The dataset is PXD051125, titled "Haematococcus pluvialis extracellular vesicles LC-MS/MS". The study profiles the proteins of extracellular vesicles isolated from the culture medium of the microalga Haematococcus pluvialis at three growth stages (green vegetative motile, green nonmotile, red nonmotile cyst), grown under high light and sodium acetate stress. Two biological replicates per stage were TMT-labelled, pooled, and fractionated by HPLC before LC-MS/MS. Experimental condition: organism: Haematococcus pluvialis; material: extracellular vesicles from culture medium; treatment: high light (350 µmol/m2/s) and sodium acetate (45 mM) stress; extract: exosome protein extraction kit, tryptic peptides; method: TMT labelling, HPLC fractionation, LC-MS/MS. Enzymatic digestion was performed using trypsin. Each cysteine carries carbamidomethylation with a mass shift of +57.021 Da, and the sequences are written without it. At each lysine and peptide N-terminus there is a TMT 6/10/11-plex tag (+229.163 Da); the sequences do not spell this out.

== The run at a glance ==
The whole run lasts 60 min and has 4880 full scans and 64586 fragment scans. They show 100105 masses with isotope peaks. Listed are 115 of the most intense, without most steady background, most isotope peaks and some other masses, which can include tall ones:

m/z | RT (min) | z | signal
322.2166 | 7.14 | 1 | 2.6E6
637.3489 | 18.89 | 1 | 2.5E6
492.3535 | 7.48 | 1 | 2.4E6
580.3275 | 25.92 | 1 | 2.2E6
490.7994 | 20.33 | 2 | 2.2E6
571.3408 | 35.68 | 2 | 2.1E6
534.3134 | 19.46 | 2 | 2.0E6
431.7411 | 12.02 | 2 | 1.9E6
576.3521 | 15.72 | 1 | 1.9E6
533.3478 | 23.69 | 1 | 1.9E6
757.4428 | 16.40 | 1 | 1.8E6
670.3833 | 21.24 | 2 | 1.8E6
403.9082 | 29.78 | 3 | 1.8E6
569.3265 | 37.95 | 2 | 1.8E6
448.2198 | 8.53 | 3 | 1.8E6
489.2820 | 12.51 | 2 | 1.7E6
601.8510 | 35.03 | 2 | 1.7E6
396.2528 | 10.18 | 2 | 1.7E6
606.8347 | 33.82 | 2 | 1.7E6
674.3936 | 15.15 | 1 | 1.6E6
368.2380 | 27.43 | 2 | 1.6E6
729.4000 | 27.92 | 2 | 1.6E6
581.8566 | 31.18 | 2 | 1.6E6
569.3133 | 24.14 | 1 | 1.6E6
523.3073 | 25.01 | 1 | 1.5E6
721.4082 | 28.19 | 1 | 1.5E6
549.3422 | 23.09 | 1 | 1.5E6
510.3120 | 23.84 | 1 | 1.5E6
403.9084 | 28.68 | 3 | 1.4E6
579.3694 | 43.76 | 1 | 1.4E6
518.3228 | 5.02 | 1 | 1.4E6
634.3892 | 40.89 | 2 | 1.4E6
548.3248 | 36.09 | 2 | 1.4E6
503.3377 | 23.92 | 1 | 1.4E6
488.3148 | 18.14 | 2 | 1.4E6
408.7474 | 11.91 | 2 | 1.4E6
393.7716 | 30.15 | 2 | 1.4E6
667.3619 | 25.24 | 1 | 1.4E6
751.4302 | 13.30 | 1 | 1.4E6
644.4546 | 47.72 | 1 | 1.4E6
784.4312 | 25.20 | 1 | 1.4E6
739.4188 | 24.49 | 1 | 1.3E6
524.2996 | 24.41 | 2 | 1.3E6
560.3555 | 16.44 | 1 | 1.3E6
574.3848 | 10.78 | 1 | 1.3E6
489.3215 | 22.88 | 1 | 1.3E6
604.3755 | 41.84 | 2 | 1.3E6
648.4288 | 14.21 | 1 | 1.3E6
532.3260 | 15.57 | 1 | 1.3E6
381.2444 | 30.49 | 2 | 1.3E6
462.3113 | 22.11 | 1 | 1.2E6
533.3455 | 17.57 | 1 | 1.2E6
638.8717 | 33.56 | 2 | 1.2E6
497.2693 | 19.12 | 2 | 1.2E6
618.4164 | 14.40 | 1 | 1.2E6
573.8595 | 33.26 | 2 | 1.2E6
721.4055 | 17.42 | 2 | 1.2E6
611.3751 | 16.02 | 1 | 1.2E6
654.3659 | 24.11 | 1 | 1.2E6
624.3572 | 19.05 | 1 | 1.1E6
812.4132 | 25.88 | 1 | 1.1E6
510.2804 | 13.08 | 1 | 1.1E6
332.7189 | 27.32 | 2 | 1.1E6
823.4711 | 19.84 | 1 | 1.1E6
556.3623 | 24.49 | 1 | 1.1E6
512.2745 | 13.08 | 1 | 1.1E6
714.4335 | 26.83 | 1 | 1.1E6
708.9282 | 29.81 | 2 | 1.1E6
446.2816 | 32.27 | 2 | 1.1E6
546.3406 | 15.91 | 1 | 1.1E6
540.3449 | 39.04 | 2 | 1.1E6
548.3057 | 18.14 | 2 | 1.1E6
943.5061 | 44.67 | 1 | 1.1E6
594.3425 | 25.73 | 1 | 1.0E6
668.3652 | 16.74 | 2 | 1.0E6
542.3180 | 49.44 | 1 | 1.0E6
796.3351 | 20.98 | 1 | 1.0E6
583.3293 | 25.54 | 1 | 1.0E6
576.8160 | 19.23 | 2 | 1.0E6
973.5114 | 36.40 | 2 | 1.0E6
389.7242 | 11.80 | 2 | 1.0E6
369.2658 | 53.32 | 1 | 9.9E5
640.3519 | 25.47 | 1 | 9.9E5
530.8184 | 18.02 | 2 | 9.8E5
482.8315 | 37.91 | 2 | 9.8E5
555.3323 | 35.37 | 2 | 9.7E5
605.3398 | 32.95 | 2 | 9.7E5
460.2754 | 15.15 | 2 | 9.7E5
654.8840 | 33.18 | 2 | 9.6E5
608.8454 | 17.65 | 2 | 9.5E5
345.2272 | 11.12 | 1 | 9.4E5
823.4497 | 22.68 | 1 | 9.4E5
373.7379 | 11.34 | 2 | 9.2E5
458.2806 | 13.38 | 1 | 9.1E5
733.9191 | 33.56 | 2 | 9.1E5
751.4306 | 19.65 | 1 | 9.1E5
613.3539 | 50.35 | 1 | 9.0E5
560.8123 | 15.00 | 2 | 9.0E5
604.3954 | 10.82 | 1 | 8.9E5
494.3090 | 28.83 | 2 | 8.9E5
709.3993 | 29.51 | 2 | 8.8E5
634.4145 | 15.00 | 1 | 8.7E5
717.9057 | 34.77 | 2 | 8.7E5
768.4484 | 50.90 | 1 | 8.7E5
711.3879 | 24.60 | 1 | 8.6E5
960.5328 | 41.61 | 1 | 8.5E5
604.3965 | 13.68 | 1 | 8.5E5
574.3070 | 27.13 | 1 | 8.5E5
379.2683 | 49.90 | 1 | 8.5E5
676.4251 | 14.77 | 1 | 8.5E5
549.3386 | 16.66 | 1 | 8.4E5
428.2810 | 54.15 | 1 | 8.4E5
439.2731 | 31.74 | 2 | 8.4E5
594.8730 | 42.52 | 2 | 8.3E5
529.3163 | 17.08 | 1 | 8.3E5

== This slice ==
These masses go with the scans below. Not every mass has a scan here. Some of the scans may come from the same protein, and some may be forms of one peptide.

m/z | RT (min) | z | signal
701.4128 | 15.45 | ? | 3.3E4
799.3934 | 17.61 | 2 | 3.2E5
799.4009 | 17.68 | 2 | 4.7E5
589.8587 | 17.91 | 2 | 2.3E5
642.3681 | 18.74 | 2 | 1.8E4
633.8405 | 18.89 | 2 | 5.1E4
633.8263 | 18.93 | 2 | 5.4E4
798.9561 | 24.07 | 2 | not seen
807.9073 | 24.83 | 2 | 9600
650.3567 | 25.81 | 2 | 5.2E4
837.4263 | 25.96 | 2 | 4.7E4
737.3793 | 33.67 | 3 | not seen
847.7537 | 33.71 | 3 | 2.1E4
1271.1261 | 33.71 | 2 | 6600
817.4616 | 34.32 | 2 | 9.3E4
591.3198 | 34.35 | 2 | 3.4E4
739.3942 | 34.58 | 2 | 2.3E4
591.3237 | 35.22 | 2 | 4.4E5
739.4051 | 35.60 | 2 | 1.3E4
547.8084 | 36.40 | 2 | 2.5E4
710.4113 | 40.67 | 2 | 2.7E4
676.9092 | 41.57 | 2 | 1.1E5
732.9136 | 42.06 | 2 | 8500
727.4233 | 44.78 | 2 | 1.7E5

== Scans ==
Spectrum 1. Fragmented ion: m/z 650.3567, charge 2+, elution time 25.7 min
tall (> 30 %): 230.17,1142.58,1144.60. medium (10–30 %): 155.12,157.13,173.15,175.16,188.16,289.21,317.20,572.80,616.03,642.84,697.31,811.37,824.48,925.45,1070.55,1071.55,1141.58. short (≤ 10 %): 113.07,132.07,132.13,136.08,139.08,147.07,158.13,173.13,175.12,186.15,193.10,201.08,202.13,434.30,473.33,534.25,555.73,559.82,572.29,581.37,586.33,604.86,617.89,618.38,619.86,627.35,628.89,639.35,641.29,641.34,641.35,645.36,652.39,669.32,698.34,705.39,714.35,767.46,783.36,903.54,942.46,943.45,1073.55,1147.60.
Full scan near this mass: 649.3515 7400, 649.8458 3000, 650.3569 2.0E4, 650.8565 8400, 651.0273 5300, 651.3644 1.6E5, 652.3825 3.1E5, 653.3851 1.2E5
ID: SCGYNLK
Estimated probability: 0.90
Alternative assignments: none found
Ions assigned: 230.17 (tag ion) | 317.20 (b1) | 811.37 (b5) | 697.31 (b4) | 289.21 (a1) | 669.32 (a4) | 534.25 (b3) | 641.35 (prec-H2O²⁺) | 136.08 (imm Y) | 783.36 (a5)

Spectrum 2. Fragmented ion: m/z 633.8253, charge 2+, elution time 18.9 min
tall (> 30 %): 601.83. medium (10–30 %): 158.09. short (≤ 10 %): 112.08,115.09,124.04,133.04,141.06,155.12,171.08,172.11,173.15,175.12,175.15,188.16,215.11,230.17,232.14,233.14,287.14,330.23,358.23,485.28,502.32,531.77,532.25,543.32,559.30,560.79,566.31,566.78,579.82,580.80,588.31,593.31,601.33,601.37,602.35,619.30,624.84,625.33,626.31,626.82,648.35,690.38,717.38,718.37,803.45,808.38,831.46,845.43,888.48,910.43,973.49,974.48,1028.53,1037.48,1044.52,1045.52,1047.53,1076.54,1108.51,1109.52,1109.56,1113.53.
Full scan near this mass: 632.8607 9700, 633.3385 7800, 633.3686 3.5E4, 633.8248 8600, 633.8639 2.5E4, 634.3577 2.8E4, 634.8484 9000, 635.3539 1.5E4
ID: QTCVLGM(+15.99)GR
Estimated probability: 0.99
Alternative assignments: none found
Ions assigned: 601.83 (prec-CH4SO²⁺) | 158.09 (y1-NH3) | 718.37 (b4) | 230.17 (tag ion) | 175.12 (y1) | 831.46 (b5) | 619.30 (b3) | 690.38 (a4) | 845.43 (y8-CH4SO) | 358.23 (b1) | 215.11 (y2-NH3) | 888.48 (b6) | 232.14 (y2) | 532.25 (y5-NH3) | 1028.53 (b8-CH4SO) | 485.28 (y5-CH4SO) | 808.38 (y7) | 648.35 (y6) | 330.23 (a1)

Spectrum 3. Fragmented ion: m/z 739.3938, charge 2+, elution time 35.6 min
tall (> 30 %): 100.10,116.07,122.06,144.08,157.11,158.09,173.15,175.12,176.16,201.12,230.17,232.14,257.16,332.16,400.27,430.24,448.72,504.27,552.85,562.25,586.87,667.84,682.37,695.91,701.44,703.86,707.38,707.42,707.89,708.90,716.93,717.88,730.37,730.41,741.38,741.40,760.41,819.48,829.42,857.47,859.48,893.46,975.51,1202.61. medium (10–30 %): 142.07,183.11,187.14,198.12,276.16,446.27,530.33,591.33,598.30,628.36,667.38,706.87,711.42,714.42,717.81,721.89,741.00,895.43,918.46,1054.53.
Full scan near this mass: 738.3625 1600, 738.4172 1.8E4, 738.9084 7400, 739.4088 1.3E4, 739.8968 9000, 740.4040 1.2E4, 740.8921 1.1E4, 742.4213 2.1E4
ID: QAPSFVDLDTR
Estimated probability: 0.99
Alternative assignments: none found
Ions assigned: 504.27 (y4) | 175.12 (y1) | 230.17 (tag ion) | 158.09 (y1-NH3) | 760.41 (b5) | 157.11 (y1-H2O) | 859.48 (b6) | 1202.61 (b9) | 276.16 (y2)

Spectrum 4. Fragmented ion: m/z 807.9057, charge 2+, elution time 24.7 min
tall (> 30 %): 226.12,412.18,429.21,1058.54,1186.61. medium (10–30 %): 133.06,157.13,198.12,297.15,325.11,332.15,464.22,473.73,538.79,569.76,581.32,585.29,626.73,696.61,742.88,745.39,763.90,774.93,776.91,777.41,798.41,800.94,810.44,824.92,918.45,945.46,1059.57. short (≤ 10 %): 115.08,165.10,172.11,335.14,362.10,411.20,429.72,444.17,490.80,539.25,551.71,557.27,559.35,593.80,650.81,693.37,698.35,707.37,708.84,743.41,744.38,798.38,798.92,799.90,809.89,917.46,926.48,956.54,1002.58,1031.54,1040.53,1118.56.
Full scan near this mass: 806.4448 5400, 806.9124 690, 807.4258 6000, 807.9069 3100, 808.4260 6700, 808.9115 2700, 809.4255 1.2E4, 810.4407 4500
ID: HDVYNSLQPQAN
Estimated probability: 0.99
Alternative assignments: none found
Ions assigned: 429.21 (y4) | 1186.61 (b8) | 412.18 (y4-NH3) | 1058.54 (b7) | 226.12 (int(QP)) | 581.32 (b3) | 198.12 (int(QP-CO)) | 133.06 (y1) | 945.46 (b6) | 585.29 (b8-NH3²⁺) | 332.15 (y3) | 464.22 (b6-H2O²⁺) | 917.46 (a6) | 593.80 (b8²⁺) | 744.38 (b4) | 1040.53 (b7-H2O) | 411.20 (y4-H2O) | 557.27 (y5)

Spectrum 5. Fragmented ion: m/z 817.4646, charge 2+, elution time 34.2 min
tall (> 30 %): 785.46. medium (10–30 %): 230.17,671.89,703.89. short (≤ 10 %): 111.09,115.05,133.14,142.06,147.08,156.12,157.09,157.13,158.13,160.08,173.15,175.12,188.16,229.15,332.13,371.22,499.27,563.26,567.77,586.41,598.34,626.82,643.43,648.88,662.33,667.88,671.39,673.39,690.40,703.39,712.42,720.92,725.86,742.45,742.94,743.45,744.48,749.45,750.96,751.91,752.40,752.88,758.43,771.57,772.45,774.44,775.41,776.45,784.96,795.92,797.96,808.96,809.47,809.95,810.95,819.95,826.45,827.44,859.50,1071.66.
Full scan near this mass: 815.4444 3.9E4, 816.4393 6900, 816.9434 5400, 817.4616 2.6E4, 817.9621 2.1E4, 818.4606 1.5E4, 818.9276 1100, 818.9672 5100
ID: GM(+15.99)EVIDTGKPL
Estimated probability: 0.99
Alternative assignments: none found
Ions assigned: 785.46 (prec-CH4SO²⁺) | 230.17 (tag ion) | 703.89 (b9²⁺ M+1) | 826.45 (b6-CH4SO) | 744.48 (y5) | 703.39 (b9²⁺) | 1071.66 (y8) | 643.43 (y4) | 751.91 (b10²⁺) | 775.41 (b5) | 662.33 (b4) | 808.96 (prec-NH3²⁺) | 499.27 (b3-CH4SO) | 563.26 (b3) | 586.41 (y3) | 859.50 (y6) | 229.15 (y2)

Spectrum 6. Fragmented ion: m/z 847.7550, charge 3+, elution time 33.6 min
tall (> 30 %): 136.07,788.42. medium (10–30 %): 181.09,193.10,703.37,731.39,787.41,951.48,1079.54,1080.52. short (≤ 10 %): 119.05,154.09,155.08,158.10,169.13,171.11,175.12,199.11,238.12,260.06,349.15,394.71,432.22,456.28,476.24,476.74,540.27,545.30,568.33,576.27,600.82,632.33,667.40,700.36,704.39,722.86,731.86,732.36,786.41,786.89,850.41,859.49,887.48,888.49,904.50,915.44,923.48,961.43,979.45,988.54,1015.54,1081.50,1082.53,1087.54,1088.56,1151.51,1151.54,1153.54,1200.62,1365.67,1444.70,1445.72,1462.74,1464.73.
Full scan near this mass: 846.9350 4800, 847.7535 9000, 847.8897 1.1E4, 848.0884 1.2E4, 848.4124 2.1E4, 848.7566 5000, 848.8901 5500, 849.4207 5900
ID: M(+15.99)PSAVGYQPTLATEM(+15.99)GTLQER
Estimated probability: 0.99
Alternative assignments: none found
Ions assigned: 136.07 (imm Y) | 788.42 (b6) | 731.39 (b5) | 703.37 (y6) | 1079.54 (b8) | 1080.52 (y9) | 181.09 (int(PT-H2O)) | 951.48 (b7) | 1087.54 (y10-CH4SO) | 632.33 (b4) | 1151.54 (y10) | 979.45 (y8) | 1015.54 (b8-CH4SO) | 732.36 (y13²⁺ M+1) | 850.41 (y7) | 731.86 (y13²⁺) | 786.41 (y7-CH4SO) | 786.89 (y14-H2O²⁺) | 349.15 (int(GYQ)) | 175.12 (y1) | 199.11 (int(PT)) | 667.40 (b5-CH4SO) | 722.86 (y13-H2O²⁺) | 576.27 (y10²⁺) | 545.30 (y4) | 1365.67 (y12) | 1462.74 (y13) | 568.33 (b4-CH4SO) | 887.48 (b7-CH4SO) | 1200.62 (y11-CH4SO) | 923.48 (a7) | 1445.72 (y13-NH3) | 961.43 (y8-H2O) | 432.22 (y3) | 1444.70 (y13-H2O)

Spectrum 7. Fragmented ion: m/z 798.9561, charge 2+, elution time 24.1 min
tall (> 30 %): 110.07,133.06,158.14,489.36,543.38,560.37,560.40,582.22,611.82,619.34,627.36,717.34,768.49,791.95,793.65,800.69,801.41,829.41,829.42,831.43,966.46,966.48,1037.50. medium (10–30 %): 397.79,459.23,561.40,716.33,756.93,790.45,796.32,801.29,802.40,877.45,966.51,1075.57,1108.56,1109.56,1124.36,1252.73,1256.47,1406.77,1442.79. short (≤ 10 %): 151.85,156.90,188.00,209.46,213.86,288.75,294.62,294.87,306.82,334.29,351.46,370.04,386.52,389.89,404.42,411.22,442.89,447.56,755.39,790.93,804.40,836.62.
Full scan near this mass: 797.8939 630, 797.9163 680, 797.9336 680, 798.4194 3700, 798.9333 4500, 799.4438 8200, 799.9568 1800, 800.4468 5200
ID: DNEQLHAALK
Estimated probability: 0.99
Alternative assignments: none found
Ions assigned: 560.40 (y3) | 768.49 (y5) | 110.07 (imm H) | 1037.50 (b7) | 489.36 (y2) | 543.38 (y3-NH3) | 966.48 (b6) | 829.42 (b5) | 1252.73 (y9) | 459.23 (b2) | 1109.56 (b8 M+1) | 790.45 (prec-NH3²⁺) | 1108.56 (b8) | 716.33 (b4)

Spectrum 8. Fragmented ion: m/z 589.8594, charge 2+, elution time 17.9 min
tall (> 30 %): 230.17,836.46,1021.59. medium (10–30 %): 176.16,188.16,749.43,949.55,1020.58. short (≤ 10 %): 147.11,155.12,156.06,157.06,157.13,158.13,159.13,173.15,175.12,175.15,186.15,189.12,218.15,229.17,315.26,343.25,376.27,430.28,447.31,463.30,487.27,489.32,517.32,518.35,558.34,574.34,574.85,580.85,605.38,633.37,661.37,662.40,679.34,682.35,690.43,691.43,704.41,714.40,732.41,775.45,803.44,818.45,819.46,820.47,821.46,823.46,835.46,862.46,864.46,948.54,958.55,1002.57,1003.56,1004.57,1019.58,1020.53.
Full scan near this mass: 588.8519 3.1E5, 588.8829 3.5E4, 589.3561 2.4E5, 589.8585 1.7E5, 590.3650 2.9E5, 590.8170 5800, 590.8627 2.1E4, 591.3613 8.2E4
ID: ISSGSAAK
Estimated probability: 0.99
Alternative assignments: none found
Ions assigned: 230.17 (tag ion) | 836.46 (y7) | 749.43 (y6) | 343.25 (b1) | 580.85 (prec-H2O²⁺) | 732.41 (b6) | 376.27 (y1) | 662.40 (y5) | 315.26 (a1) | 803.44 (b7) | 430.28 (b2) | 661.37 (b5) | 605.38 (y4) | 574.34 (b4) | 447.31 (y2) | 518.35 (y3) | 633.37 (a5) | 517.32 (b3) | 704.41 (a6) | 489.32 (a3) | 714.40 (b6-H2O) | 818.45 (y7-H2O) | 775.45 (a7)

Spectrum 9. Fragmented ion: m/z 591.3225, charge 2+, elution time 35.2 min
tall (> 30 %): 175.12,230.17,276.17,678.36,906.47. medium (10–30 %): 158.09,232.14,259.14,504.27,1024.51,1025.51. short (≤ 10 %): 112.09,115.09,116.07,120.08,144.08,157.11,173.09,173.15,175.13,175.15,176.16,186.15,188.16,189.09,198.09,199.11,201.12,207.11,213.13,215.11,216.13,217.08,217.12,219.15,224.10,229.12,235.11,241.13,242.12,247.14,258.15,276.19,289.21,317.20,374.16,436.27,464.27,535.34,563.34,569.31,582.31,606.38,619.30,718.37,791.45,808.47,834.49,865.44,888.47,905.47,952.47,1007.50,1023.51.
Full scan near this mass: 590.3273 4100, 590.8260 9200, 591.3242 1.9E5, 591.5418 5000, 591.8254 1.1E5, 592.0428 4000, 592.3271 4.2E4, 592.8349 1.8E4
Relative to scan 3, this peptide measures about 296.14 Da lighter. Recurring here: scan 3's y1, y2 and y4. Shifted by that mass: that scan's b5 to 464.27 (b2 here), b6 to 563.34 (b3 here), b9 to 906.47 (b6 here).
ID: SFVDLDTR
Estimated probability: 0.99
Alternative assignments: none found
Ions assigned: 276.17 (y2) | 175.12 (y1) | 906.47 (b6) | 230.17 (tag ion) | 678.36 (b4) | 158.09 (y1-NH3) | 259.14 (y2-NH3) | 504.27 (y4) | 120.08 (imm F) | 464.27 (b2) | 563.34 (b3) | 201.12 (int(DL-CO)) | 791.45 (b5) | 317.20 (b1) | 229.12 (int(DL)) | 189.09 (int(DT-CO)) | 865.44 (y7) | 289.21 (a1) | 219.15 (int(FV-CO)) | 258.15 (y2-H2O) | 436.27 (a2) | 619.30 (y5) | 112.09 (imm R-NH3) | 217.08 (int(DT)) | 718.37 (y6) | 535.34 (a3) | 157.11 (y1-H2O) | 582.31 (prec-H2O²⁺) | 374.16 (y3-NH3) | 247.14 (int(FV)) | 888.47 (b6-H2O)

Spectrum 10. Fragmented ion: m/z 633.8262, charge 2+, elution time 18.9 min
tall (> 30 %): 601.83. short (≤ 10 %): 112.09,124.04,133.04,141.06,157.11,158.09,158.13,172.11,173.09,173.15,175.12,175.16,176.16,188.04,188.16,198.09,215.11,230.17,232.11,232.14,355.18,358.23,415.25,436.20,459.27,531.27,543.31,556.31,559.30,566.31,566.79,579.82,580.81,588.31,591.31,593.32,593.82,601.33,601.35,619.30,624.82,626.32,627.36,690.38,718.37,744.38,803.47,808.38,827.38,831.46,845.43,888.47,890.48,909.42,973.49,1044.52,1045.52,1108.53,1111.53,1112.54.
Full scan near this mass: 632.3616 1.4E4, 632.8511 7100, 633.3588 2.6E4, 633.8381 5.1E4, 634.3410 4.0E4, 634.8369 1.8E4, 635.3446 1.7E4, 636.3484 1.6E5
The same precursor as scan 2 and at about the same time. Recurring here: scan 2's b1, b3, b4, b5, b6, y1, y2 and y7.
ID: QTCVLGM(+15.99)GR
Estimated probability: 0.99
Alternative assignments: none found
Ions assigned: 601.83 (prec-CH4SO²⁺) | 175.12 (y1) | 230.17 (tag ion) | 158.09 (y1-NH3) | 718.37 (b4) | 690.38 (a4) | 215.11 (y2-NH3) | 831.46 (b5) | 845.43 (y8-CH4SO) | 232.14 (y2) | 157.11 (y1-H2O) | 803.47 (a5) | 619.30 (b3) | 888.47 (b6) | 744.38 (y7-CH4SO) | 624.82 (prec-H2O²⁺) | 459.27 (b2) | 112.09 (imm R-NH3) | 358.23 (b1) | 133.04 (imm C(cam)) | 808.38 (y7) | 909.42 (y8) | 591.31 (a3) | 436.20 (y4)

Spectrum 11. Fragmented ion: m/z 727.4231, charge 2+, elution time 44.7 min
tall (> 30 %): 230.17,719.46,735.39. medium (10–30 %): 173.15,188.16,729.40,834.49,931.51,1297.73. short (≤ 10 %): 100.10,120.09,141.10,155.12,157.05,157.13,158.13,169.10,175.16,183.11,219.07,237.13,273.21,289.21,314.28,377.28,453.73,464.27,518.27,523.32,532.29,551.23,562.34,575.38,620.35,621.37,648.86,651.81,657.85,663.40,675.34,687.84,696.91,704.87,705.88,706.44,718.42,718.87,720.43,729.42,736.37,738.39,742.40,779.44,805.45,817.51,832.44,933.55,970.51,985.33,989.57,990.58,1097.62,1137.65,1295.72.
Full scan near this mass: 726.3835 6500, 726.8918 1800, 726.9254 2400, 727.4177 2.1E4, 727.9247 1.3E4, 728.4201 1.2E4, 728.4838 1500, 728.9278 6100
ID: SFGVDPVFK
Estimated probability: 0.99
Alternative assignments: none found
Ions assigned: 735.39 (b5) | 719.46 (y4) | 230.17 (tag ion) | 834.49 (y5) | 931.51 (b7) | 620.35 (b4) | 990.58 (y7) | 832.44 (b6) | 1137.65 (y8) | 933.55 (y6) | 464.27 (b2) | 289.21 (a1) | 718.42 (prec-H2O²⁺)

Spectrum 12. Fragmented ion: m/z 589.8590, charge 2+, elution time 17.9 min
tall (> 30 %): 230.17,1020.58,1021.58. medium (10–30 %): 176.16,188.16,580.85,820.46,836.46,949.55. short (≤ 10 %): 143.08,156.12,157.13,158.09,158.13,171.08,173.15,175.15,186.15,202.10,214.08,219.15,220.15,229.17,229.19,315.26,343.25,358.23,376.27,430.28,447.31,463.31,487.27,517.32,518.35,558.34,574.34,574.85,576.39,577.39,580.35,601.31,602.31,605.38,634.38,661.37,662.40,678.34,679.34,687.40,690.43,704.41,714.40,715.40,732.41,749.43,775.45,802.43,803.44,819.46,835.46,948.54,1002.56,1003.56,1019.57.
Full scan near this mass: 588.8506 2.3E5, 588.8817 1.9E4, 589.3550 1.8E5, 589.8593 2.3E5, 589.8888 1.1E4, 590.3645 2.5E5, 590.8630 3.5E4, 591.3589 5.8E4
Same precursor as scan 8 and at about the same time. The peaks in common include that scan's b7, y1, y2, y3, y4, y5, y6 and y7.
ID: ISSGSAAK
Estimated probability: 0.99
Alternative assignments: none found
Ions assigned: 230.17 (tag ion) | 836.46 (y7) | 580.85 (prec-H2O²⁺) | 343.25 (b1) | 749.43 (y6) | 803.44 (b7) | 732.41 (b6) | 430.28 (b2) | 315.26 (a1) | 662.40 (y5) | 376.27 (y1) | 661.37 (b5) | 574.34 (b4) | 447.31 (y2) | 518.35 (y3) | 605.38 (y4) | 704.41 (a6) | 714.40 (b6-H2O) | 775.45 (a7) | 517.32 (b3)

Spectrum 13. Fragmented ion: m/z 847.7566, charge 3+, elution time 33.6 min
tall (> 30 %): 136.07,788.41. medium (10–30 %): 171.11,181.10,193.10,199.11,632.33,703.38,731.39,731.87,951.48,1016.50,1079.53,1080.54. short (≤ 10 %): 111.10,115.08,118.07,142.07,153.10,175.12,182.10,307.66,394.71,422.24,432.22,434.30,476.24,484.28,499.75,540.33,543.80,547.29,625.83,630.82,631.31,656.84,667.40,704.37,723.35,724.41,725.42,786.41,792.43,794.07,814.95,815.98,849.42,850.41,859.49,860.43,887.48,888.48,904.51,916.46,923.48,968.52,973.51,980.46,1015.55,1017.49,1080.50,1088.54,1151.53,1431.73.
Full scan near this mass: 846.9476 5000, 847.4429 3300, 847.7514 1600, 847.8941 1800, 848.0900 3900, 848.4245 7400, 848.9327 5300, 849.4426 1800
The same precursor as scan 6 and at about the same time. The peaks in common include that scan's b7, b8, y1, y3, y7, y9, y10 and y13²⁺.
ID: M(+15.99)PSAVGYQPTLATEM(+15.99)GTLQER
Estimated probability: 0.99
Alternative assignments: none found
Ions assigned: 136.07 (imm Y) | 788.41 (b6) | 731.39 (b5) | 951.48 (b7) | 181.10 (int(PT-H2O)) | 632.33 (b4) | 199.11 (int(PT)) | 171.11 (int(AV)) | 1079.53 (b8) | 1016.50 (y9-CH4SO) | 731.87 (y13²⁺) | 1080.50 (y9) | 887.48 (b7-CH4SO) | 786.41 (y7-CH4SO) | 1151.53 (y10) | 175.12 (y1) | 724.41 (b6-CH4SO) | 484.28 (int(PTLAT)) | 667.40 (b5-CH4SO) | 850.41 (y7) | 723.35 (y13-NH3²⁺) | 432.22 (y3)

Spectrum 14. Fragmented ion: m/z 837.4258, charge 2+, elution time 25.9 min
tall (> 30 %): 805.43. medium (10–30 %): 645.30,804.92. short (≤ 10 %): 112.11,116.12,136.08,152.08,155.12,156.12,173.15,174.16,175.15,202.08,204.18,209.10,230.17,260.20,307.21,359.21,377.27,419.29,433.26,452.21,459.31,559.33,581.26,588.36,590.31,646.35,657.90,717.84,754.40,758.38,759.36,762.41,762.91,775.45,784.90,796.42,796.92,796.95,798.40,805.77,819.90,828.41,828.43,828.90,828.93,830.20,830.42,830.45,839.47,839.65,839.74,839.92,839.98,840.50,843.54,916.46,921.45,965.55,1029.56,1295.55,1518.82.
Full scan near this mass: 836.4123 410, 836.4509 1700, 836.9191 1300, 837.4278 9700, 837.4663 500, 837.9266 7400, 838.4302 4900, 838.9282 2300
ID: EGNDLYTEM(+15.99)K
Estimated probability: 0.90
Alternative assignments: none found
Ions assigned: 805.43 (prec-CH4SO²⁺) | 645.30 (b4) | 230.17 (tag ion) | 921.45 (b6) | 828.41 (prec-H2O²⁺) | 965.55 (y6-CH4SO) | 758.38 (b5) | 359.21 (b1) | 916.46 (y5) | 459.31 (y2-CH4SO) | 1029.56 (y6) | 828.90 (prec-NH3²⁺) | 136.08 (imm Y)

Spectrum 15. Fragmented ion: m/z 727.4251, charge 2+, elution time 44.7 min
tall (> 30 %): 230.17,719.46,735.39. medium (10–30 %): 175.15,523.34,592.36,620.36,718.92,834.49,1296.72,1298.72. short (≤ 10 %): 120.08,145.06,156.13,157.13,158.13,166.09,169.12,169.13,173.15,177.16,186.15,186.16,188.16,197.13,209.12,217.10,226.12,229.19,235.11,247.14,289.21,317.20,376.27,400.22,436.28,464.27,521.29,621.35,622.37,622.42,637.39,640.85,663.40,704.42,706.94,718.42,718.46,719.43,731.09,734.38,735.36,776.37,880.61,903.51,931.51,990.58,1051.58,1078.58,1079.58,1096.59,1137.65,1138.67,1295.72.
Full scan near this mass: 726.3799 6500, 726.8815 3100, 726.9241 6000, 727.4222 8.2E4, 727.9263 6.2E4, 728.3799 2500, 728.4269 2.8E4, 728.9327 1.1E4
Same precursor as scan 11 and at about the same time. Recurring here: that scan's b2, b4, b5, b7, y4, y5, y7 and y8.
ID: SFGVDPVFK
Estimated probability: 0.99
Alternative assignments: none found
Ions assigned: 719.46 (y4) | 735.39 (b5) | 230.17 (tag ion) | 834.49 (y5) | 620.36 (b4) | 523.34 (y2) | 592.36 (a4) | 718.92 (prec-NH3²⁺) | 376.27 (y1) | 990.58 (y7) | 120.08 (imm F) | 436.28 (a2) | 931.51 (b7) | 317.20 (b1) | 1137.65 (y8) | 289.21 (a1) | 464.27 (b2) | 903.51 (a7) | 718.42 (prec-H2O²⁺) | 521.29 (b3) | 622.42 (y3) | 197.13 (int(PV)) | 169.13 (int(PV-CO)) | 1078.58 (b8)

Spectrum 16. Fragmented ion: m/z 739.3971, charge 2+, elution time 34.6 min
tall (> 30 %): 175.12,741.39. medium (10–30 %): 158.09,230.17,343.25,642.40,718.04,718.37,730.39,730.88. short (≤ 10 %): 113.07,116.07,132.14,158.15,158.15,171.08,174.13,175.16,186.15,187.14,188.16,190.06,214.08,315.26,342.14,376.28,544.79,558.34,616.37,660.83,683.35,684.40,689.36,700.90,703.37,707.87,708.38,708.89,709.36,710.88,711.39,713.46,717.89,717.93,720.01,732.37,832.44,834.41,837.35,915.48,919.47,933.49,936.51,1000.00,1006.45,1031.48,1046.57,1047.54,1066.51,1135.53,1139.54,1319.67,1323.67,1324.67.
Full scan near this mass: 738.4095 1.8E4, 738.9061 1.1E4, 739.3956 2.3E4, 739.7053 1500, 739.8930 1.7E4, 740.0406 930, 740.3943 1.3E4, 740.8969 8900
ID: LATEMGTLQER
Estimated probability: 0.99
Alternative assignments: none found
Ions assigned: 175.12 (y1) | 230.17 (tag ion) | 730.88 (prec-NH3²⁺) | 158.09 (y1-NH3) | 730.39 (prec-H2O²⁺) | 343.25 (b1) | 933.49 (b7) | 834.41 (y7) | 315.26 (a1) | 832.44 (b6) | 703.37 (y6) | 1135.53 (y10) | 1046.57 (b8) | 915.48 (b7-H2O)

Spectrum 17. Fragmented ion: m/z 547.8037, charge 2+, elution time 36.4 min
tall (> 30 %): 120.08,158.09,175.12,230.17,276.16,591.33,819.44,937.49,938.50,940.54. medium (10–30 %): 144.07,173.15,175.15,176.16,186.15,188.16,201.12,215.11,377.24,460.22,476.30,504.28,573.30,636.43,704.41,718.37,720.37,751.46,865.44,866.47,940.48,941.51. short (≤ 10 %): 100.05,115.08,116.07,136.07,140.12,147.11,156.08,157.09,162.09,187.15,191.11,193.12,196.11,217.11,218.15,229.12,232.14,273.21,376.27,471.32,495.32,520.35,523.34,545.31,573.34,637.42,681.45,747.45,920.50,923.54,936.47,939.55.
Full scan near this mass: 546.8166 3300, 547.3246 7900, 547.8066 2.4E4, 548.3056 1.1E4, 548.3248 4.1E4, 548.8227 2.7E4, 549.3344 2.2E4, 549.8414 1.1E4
Relative to scan 9, this peptide measures about 87.04 Da lighter. Shared peaks include scan 9's y1, y2, y4 and y6. Moved by the same mass: scan 9's b2 to 377.24 (b1 here), b3 to 476.30 (b2 here), b4 to 591.33 (b3 here), b5 to 704.41 (b4 here), b6 to 819.44 (b5 here).
ID: FVDLDTR
Estimated probability: 0.98
Alternative assignments: none found
Ions assigned: 819.44 (b5) | 175.12 (y1) | 276.16 (y2) | 230.17 (tag ion) | 591.33 (b3) | 158.09 (y1-NH3) | 120.08 (imm F) | 504.28 (y4) | 377.24 (b1) | 718.37 (y6) | 704.41 (b4) | 476.30 (b2)

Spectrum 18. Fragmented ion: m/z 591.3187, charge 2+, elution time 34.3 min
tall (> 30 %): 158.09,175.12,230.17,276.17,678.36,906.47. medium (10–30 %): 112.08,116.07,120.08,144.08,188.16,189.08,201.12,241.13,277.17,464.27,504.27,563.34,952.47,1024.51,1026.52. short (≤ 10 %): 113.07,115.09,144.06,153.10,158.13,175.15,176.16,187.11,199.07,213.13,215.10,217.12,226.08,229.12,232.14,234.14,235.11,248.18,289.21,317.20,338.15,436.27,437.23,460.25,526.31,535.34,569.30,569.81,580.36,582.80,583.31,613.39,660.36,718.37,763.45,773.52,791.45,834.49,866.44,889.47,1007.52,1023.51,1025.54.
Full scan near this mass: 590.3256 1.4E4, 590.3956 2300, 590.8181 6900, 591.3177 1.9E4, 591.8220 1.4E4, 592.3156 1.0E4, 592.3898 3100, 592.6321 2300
The same precursor as scan 9. Shared peaks include that scan's b3, b4, b5, b6, y1, y2, y4 and y6.
ID: SFVDLDTR
Estimated probability: 0.99
Alternative assignments: none found
Ions assigned: 175.12 (y1) | 906.47 (b6) | 276.17 (y2) | 678.36 (b4) | 158.09 (y1-NH3) | 230.17 (tag ion) | 504.27 (y4) | 120.08 (imm F) | 464.27 (b2) | 563.34 (b3) | 201.12 (int(DL-CO)) | 215.10 (int(VD)) | 229.12 (int(DL)) | 763.45 (a5) | 535.34 (a3) | 436.27 (a2) | 660.36 (b4-H2O) | 718.37 (y6) | 187.11 (int(VD-CO)) | 1007.52 (b7) | 791.45 (b5) | 582.80 (prec-NH3²⁺) | 317.20 (b1) | 289.21 (a1)

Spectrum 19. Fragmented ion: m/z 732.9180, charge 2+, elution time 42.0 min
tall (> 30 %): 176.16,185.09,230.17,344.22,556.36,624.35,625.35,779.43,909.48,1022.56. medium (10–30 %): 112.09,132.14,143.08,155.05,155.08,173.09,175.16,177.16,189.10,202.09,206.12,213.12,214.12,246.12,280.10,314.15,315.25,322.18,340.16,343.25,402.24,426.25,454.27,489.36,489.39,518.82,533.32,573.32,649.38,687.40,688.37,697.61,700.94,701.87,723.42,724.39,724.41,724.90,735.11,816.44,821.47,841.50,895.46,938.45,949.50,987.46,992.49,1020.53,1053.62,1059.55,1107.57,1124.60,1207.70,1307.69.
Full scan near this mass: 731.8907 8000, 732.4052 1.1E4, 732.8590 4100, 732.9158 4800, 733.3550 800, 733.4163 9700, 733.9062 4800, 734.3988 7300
ID: NVLMECLK
Estimated probability: 0.99
Alternative assignments: none found
Ions assigned: 230.17 (tag ion) | 556.36 (b3) | 909.48 (y5) | 1022.56 (y6) | 344.22 (b1) | 816.44 (b5) | 489.36 (y2) | 687.40 (b4) | 426.25 (b2-NH3) | 724.41 (prec-NH3²⁺)

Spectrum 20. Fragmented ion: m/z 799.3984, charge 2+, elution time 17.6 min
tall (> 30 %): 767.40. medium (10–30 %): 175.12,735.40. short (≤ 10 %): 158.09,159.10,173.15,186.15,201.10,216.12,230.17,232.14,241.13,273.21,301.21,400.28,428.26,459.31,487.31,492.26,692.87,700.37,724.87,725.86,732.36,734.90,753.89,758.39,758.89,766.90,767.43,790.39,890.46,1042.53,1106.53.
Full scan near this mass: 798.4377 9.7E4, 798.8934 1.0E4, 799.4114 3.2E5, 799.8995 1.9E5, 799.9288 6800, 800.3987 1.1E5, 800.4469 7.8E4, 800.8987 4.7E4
ID: AVSM(+15.99)QQTDGLM(+15.99)R
Estimated probability: 0.99
Alternative assignments: none found
Ions assigned: 767.40 (prec-CH4SO²⁺) | 175.12 (y1) | 230.17 (tag ion) | 492.26 (y4) | 1106.53 (b8) | 301.21 (b1) | 273.21 (a1) | 428.26 (y4-CH4SO) | 790.39 (prec-H2O²⁺) | 1042.53 (b8-CH4SO) | 158.09 (y1-NH3) | 400.28 (b2) | 487.31 (b3) | 459.31 (a3) | 890.46 (b6)

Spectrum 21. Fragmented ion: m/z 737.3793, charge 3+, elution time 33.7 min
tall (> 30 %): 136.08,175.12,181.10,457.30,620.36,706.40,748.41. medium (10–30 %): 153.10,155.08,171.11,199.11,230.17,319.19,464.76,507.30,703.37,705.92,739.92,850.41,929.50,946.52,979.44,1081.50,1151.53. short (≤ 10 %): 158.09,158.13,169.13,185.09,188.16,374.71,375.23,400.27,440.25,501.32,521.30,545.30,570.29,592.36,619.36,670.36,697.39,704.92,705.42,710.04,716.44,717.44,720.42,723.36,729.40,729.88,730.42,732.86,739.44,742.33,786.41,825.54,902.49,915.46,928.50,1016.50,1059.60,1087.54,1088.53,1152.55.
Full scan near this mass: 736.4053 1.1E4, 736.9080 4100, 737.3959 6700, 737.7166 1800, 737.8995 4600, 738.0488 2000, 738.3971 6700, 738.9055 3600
Against scan 6, this peptide measures about 331.13 Da lighter. Recurring here: that scan's y1, y4, y6, y7, y8 and y10. Shifted by that mass: scan 6's b5 to 400.27 (b2 here), b6 to 457.30 (b3 here), b7 to 620.36 (b4 here), b8 to 748.41 (b5 here).
ID: AVGYQPTLATEM(+15.99)GTLQER
Estimated probability: 0.99
Alternative assignments: none found
Ions assigned: 136.08 (imm Y) | 748.41 (b5) | 175.12 (y1) | 620.36 (b4) | 181.10 (int(PT-H2O)) | 457.30 (b3) | 230.17 (tag ion) | 703.37 (y6) | 1151.53 (y10) | 850.41 (y7) | 979.44 (y8) | 199.11 (int(PT)) | 946.52 (b7) | 929.50 (b7-NH3) | 1059.60 (b8) | 1087.54 (y10-CH4SO) | 1016.50 (y9-CH4SO) | 592.36 (a4) | 786.41 (y7-CH4SO) | 928.50 (b7-H2O) | 730.42 (b5-H2O) | 400.27 (b2) | 545.30 (y4) | 158.09 (y1-NH3) | 723.36 (y13-NH3²⁺)

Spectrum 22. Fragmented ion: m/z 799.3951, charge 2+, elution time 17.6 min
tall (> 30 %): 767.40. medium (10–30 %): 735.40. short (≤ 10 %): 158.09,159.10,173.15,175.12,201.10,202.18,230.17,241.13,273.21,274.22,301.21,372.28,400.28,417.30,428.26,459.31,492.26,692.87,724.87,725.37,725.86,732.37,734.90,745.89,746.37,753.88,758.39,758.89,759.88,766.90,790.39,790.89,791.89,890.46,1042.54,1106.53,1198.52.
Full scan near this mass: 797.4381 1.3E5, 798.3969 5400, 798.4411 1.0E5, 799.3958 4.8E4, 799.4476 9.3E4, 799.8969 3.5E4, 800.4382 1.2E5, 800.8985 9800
Same precursor as scan 20 and at about the same time. Recurring here: that scan's b1, b2, b6, b8, y1 and y4.
ID: AVSM(+15.99)QQTDGLM(+15.99)R
Estimated probability: 0.90
Alternative assignments: none found
Ions assigned: 767.40 (prec-CH4SO²⁺) | 175.12 (y1) | 492.26 (y4) | 230.17 (tag ion) | 1106.53 (b8) | 428.26 (y4-CH4SO) | 158.09 (y1-NH3) | 1042.54 (b8-CH4SO) | 790.89 (prec-NH3²⁺) | 400.28 (b2) | 301.21 (b1) | 790.39 (prec-H2O²⁺) | 273.21 (a1) | 372.28 (a2) | 890.46 (b6) | 459.31 (a3) | 1198.52 (y10)

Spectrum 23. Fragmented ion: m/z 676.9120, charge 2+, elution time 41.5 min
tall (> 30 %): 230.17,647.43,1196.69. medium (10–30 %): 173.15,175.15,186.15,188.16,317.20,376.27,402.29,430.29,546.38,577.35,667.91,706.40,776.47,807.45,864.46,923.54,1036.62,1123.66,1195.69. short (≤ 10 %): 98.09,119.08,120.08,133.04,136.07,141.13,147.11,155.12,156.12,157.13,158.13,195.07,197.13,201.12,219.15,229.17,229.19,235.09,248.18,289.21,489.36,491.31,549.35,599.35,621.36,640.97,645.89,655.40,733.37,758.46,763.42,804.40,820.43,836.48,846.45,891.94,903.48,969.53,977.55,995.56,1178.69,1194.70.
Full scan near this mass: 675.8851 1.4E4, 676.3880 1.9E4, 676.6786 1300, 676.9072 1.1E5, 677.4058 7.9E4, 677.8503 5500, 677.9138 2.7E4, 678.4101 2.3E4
ID: SIFETGIK
Estimated probability: 0.99
Alternative assignments: none found
Ions assigned: 230.17 (tag ion) | 647.43 (y4) | 923.54 (y6) | 706.40 (b4) | 776.47 (y5) | 864.46 (b6) | 376.27 (y1) | 430.29 (b2) | 317.20 (b1) | 546.38 (y3) | 577.35 (b3) | 667.91 (prec-H2O²⁺) | 1036.62 (y7) | 807.45 (b5) | 402.29 (a2) | 977.55 (b7) | 489.36 (y2) | 120.08 (imm F) | 289.21 (a1) | 846.45 (b6-H2O) | 549.35 (a3) | 758.46 (y5-H2O)

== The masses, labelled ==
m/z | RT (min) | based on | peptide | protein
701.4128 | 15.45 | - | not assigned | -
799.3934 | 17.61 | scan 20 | AVSM(+15.99)QQTDGLM(+15.99)R | atpB
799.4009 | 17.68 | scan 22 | AVSM(+15.99)QQTDGLM(+15.99)R | atpB
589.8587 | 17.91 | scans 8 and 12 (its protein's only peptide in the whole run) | ISSGSAAK | Translocon-associated protein subunit beta (A0A699YE40) (rests on one peptide)
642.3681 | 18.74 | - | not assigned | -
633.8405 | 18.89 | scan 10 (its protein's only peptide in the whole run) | QTCVLGM(+15.99)GR | Uncharacterized protein (A0A699Z2Y3) (rests on one peptide)
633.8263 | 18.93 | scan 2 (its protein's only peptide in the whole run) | QTCVLGM(+15.99)GR | Uncharacterized protein (A0A699Z2Y3) (rests on one peptide)
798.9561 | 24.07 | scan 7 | DNEQLHAALK | PKD_channel domain-containing protein (A0A699YFV8)
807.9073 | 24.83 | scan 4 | HDVYNSLQPQAN | PKD_channel domain-containing protein (A0A699YFV8)
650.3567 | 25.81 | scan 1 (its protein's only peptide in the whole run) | SCGYNLK | Tr-type G domain-containing protein (A0A6A0A900) (rests on one peptide)
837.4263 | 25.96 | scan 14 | EGNDLYTEM(+15.99)K | atpB
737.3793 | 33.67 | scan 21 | AVGYQPTLATEM(+15.99)GTLQER | atpB
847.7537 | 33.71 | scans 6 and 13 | M(+15.99)PSAVGYQPTLATEM(+15.99)GTLQER | atpB
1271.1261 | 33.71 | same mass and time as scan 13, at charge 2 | M(+15.99)PSAVGYQPTLATEM(+15.99)GTLQER | atpB
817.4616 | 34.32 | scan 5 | GM(+15.99)EVIDTGKPL | atpB
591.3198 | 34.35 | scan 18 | SFVDLDTR | atpB
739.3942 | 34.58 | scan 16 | LATEMGTLQER | atpB
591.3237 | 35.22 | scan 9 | SFVDLDTR | atpB
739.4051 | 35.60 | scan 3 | QAPSFVDLDTR | atpB
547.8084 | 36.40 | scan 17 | FVDLDTR | atpB
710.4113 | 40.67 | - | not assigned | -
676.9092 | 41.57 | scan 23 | SIFETGIK | atpB
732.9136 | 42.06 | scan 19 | NVLMECLK | PKD_channel domain-containing protein (A0A699YFV8)
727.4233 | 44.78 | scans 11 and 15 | SFGVDPVFK | PKD_channel domain-containing protein (A0A699YFV8)

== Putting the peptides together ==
- Scans 3, 5, 6, 9, 13, 14, 16, 17, 18, 20, 21, 22 and 23: 10 peptides of ATP synthase subunit beta, chloroplastic (atpB, A0A0S2IDH6, Haematococcus lacustris). These scans cover residues 66-88, 125-135, 137-144, 198-207 and 282-302 of its 481 residues.
- Scans 4, 7, 11, 15 and 19: 4 peptides of PKD_channel domain-containing protein (HaLaN_04133, A0A699YFV8, Haematococcus lacustris). These scans cover residues 867-875, 1106-1117, 1361-1368 and 1455-1464 of its 1503 residues.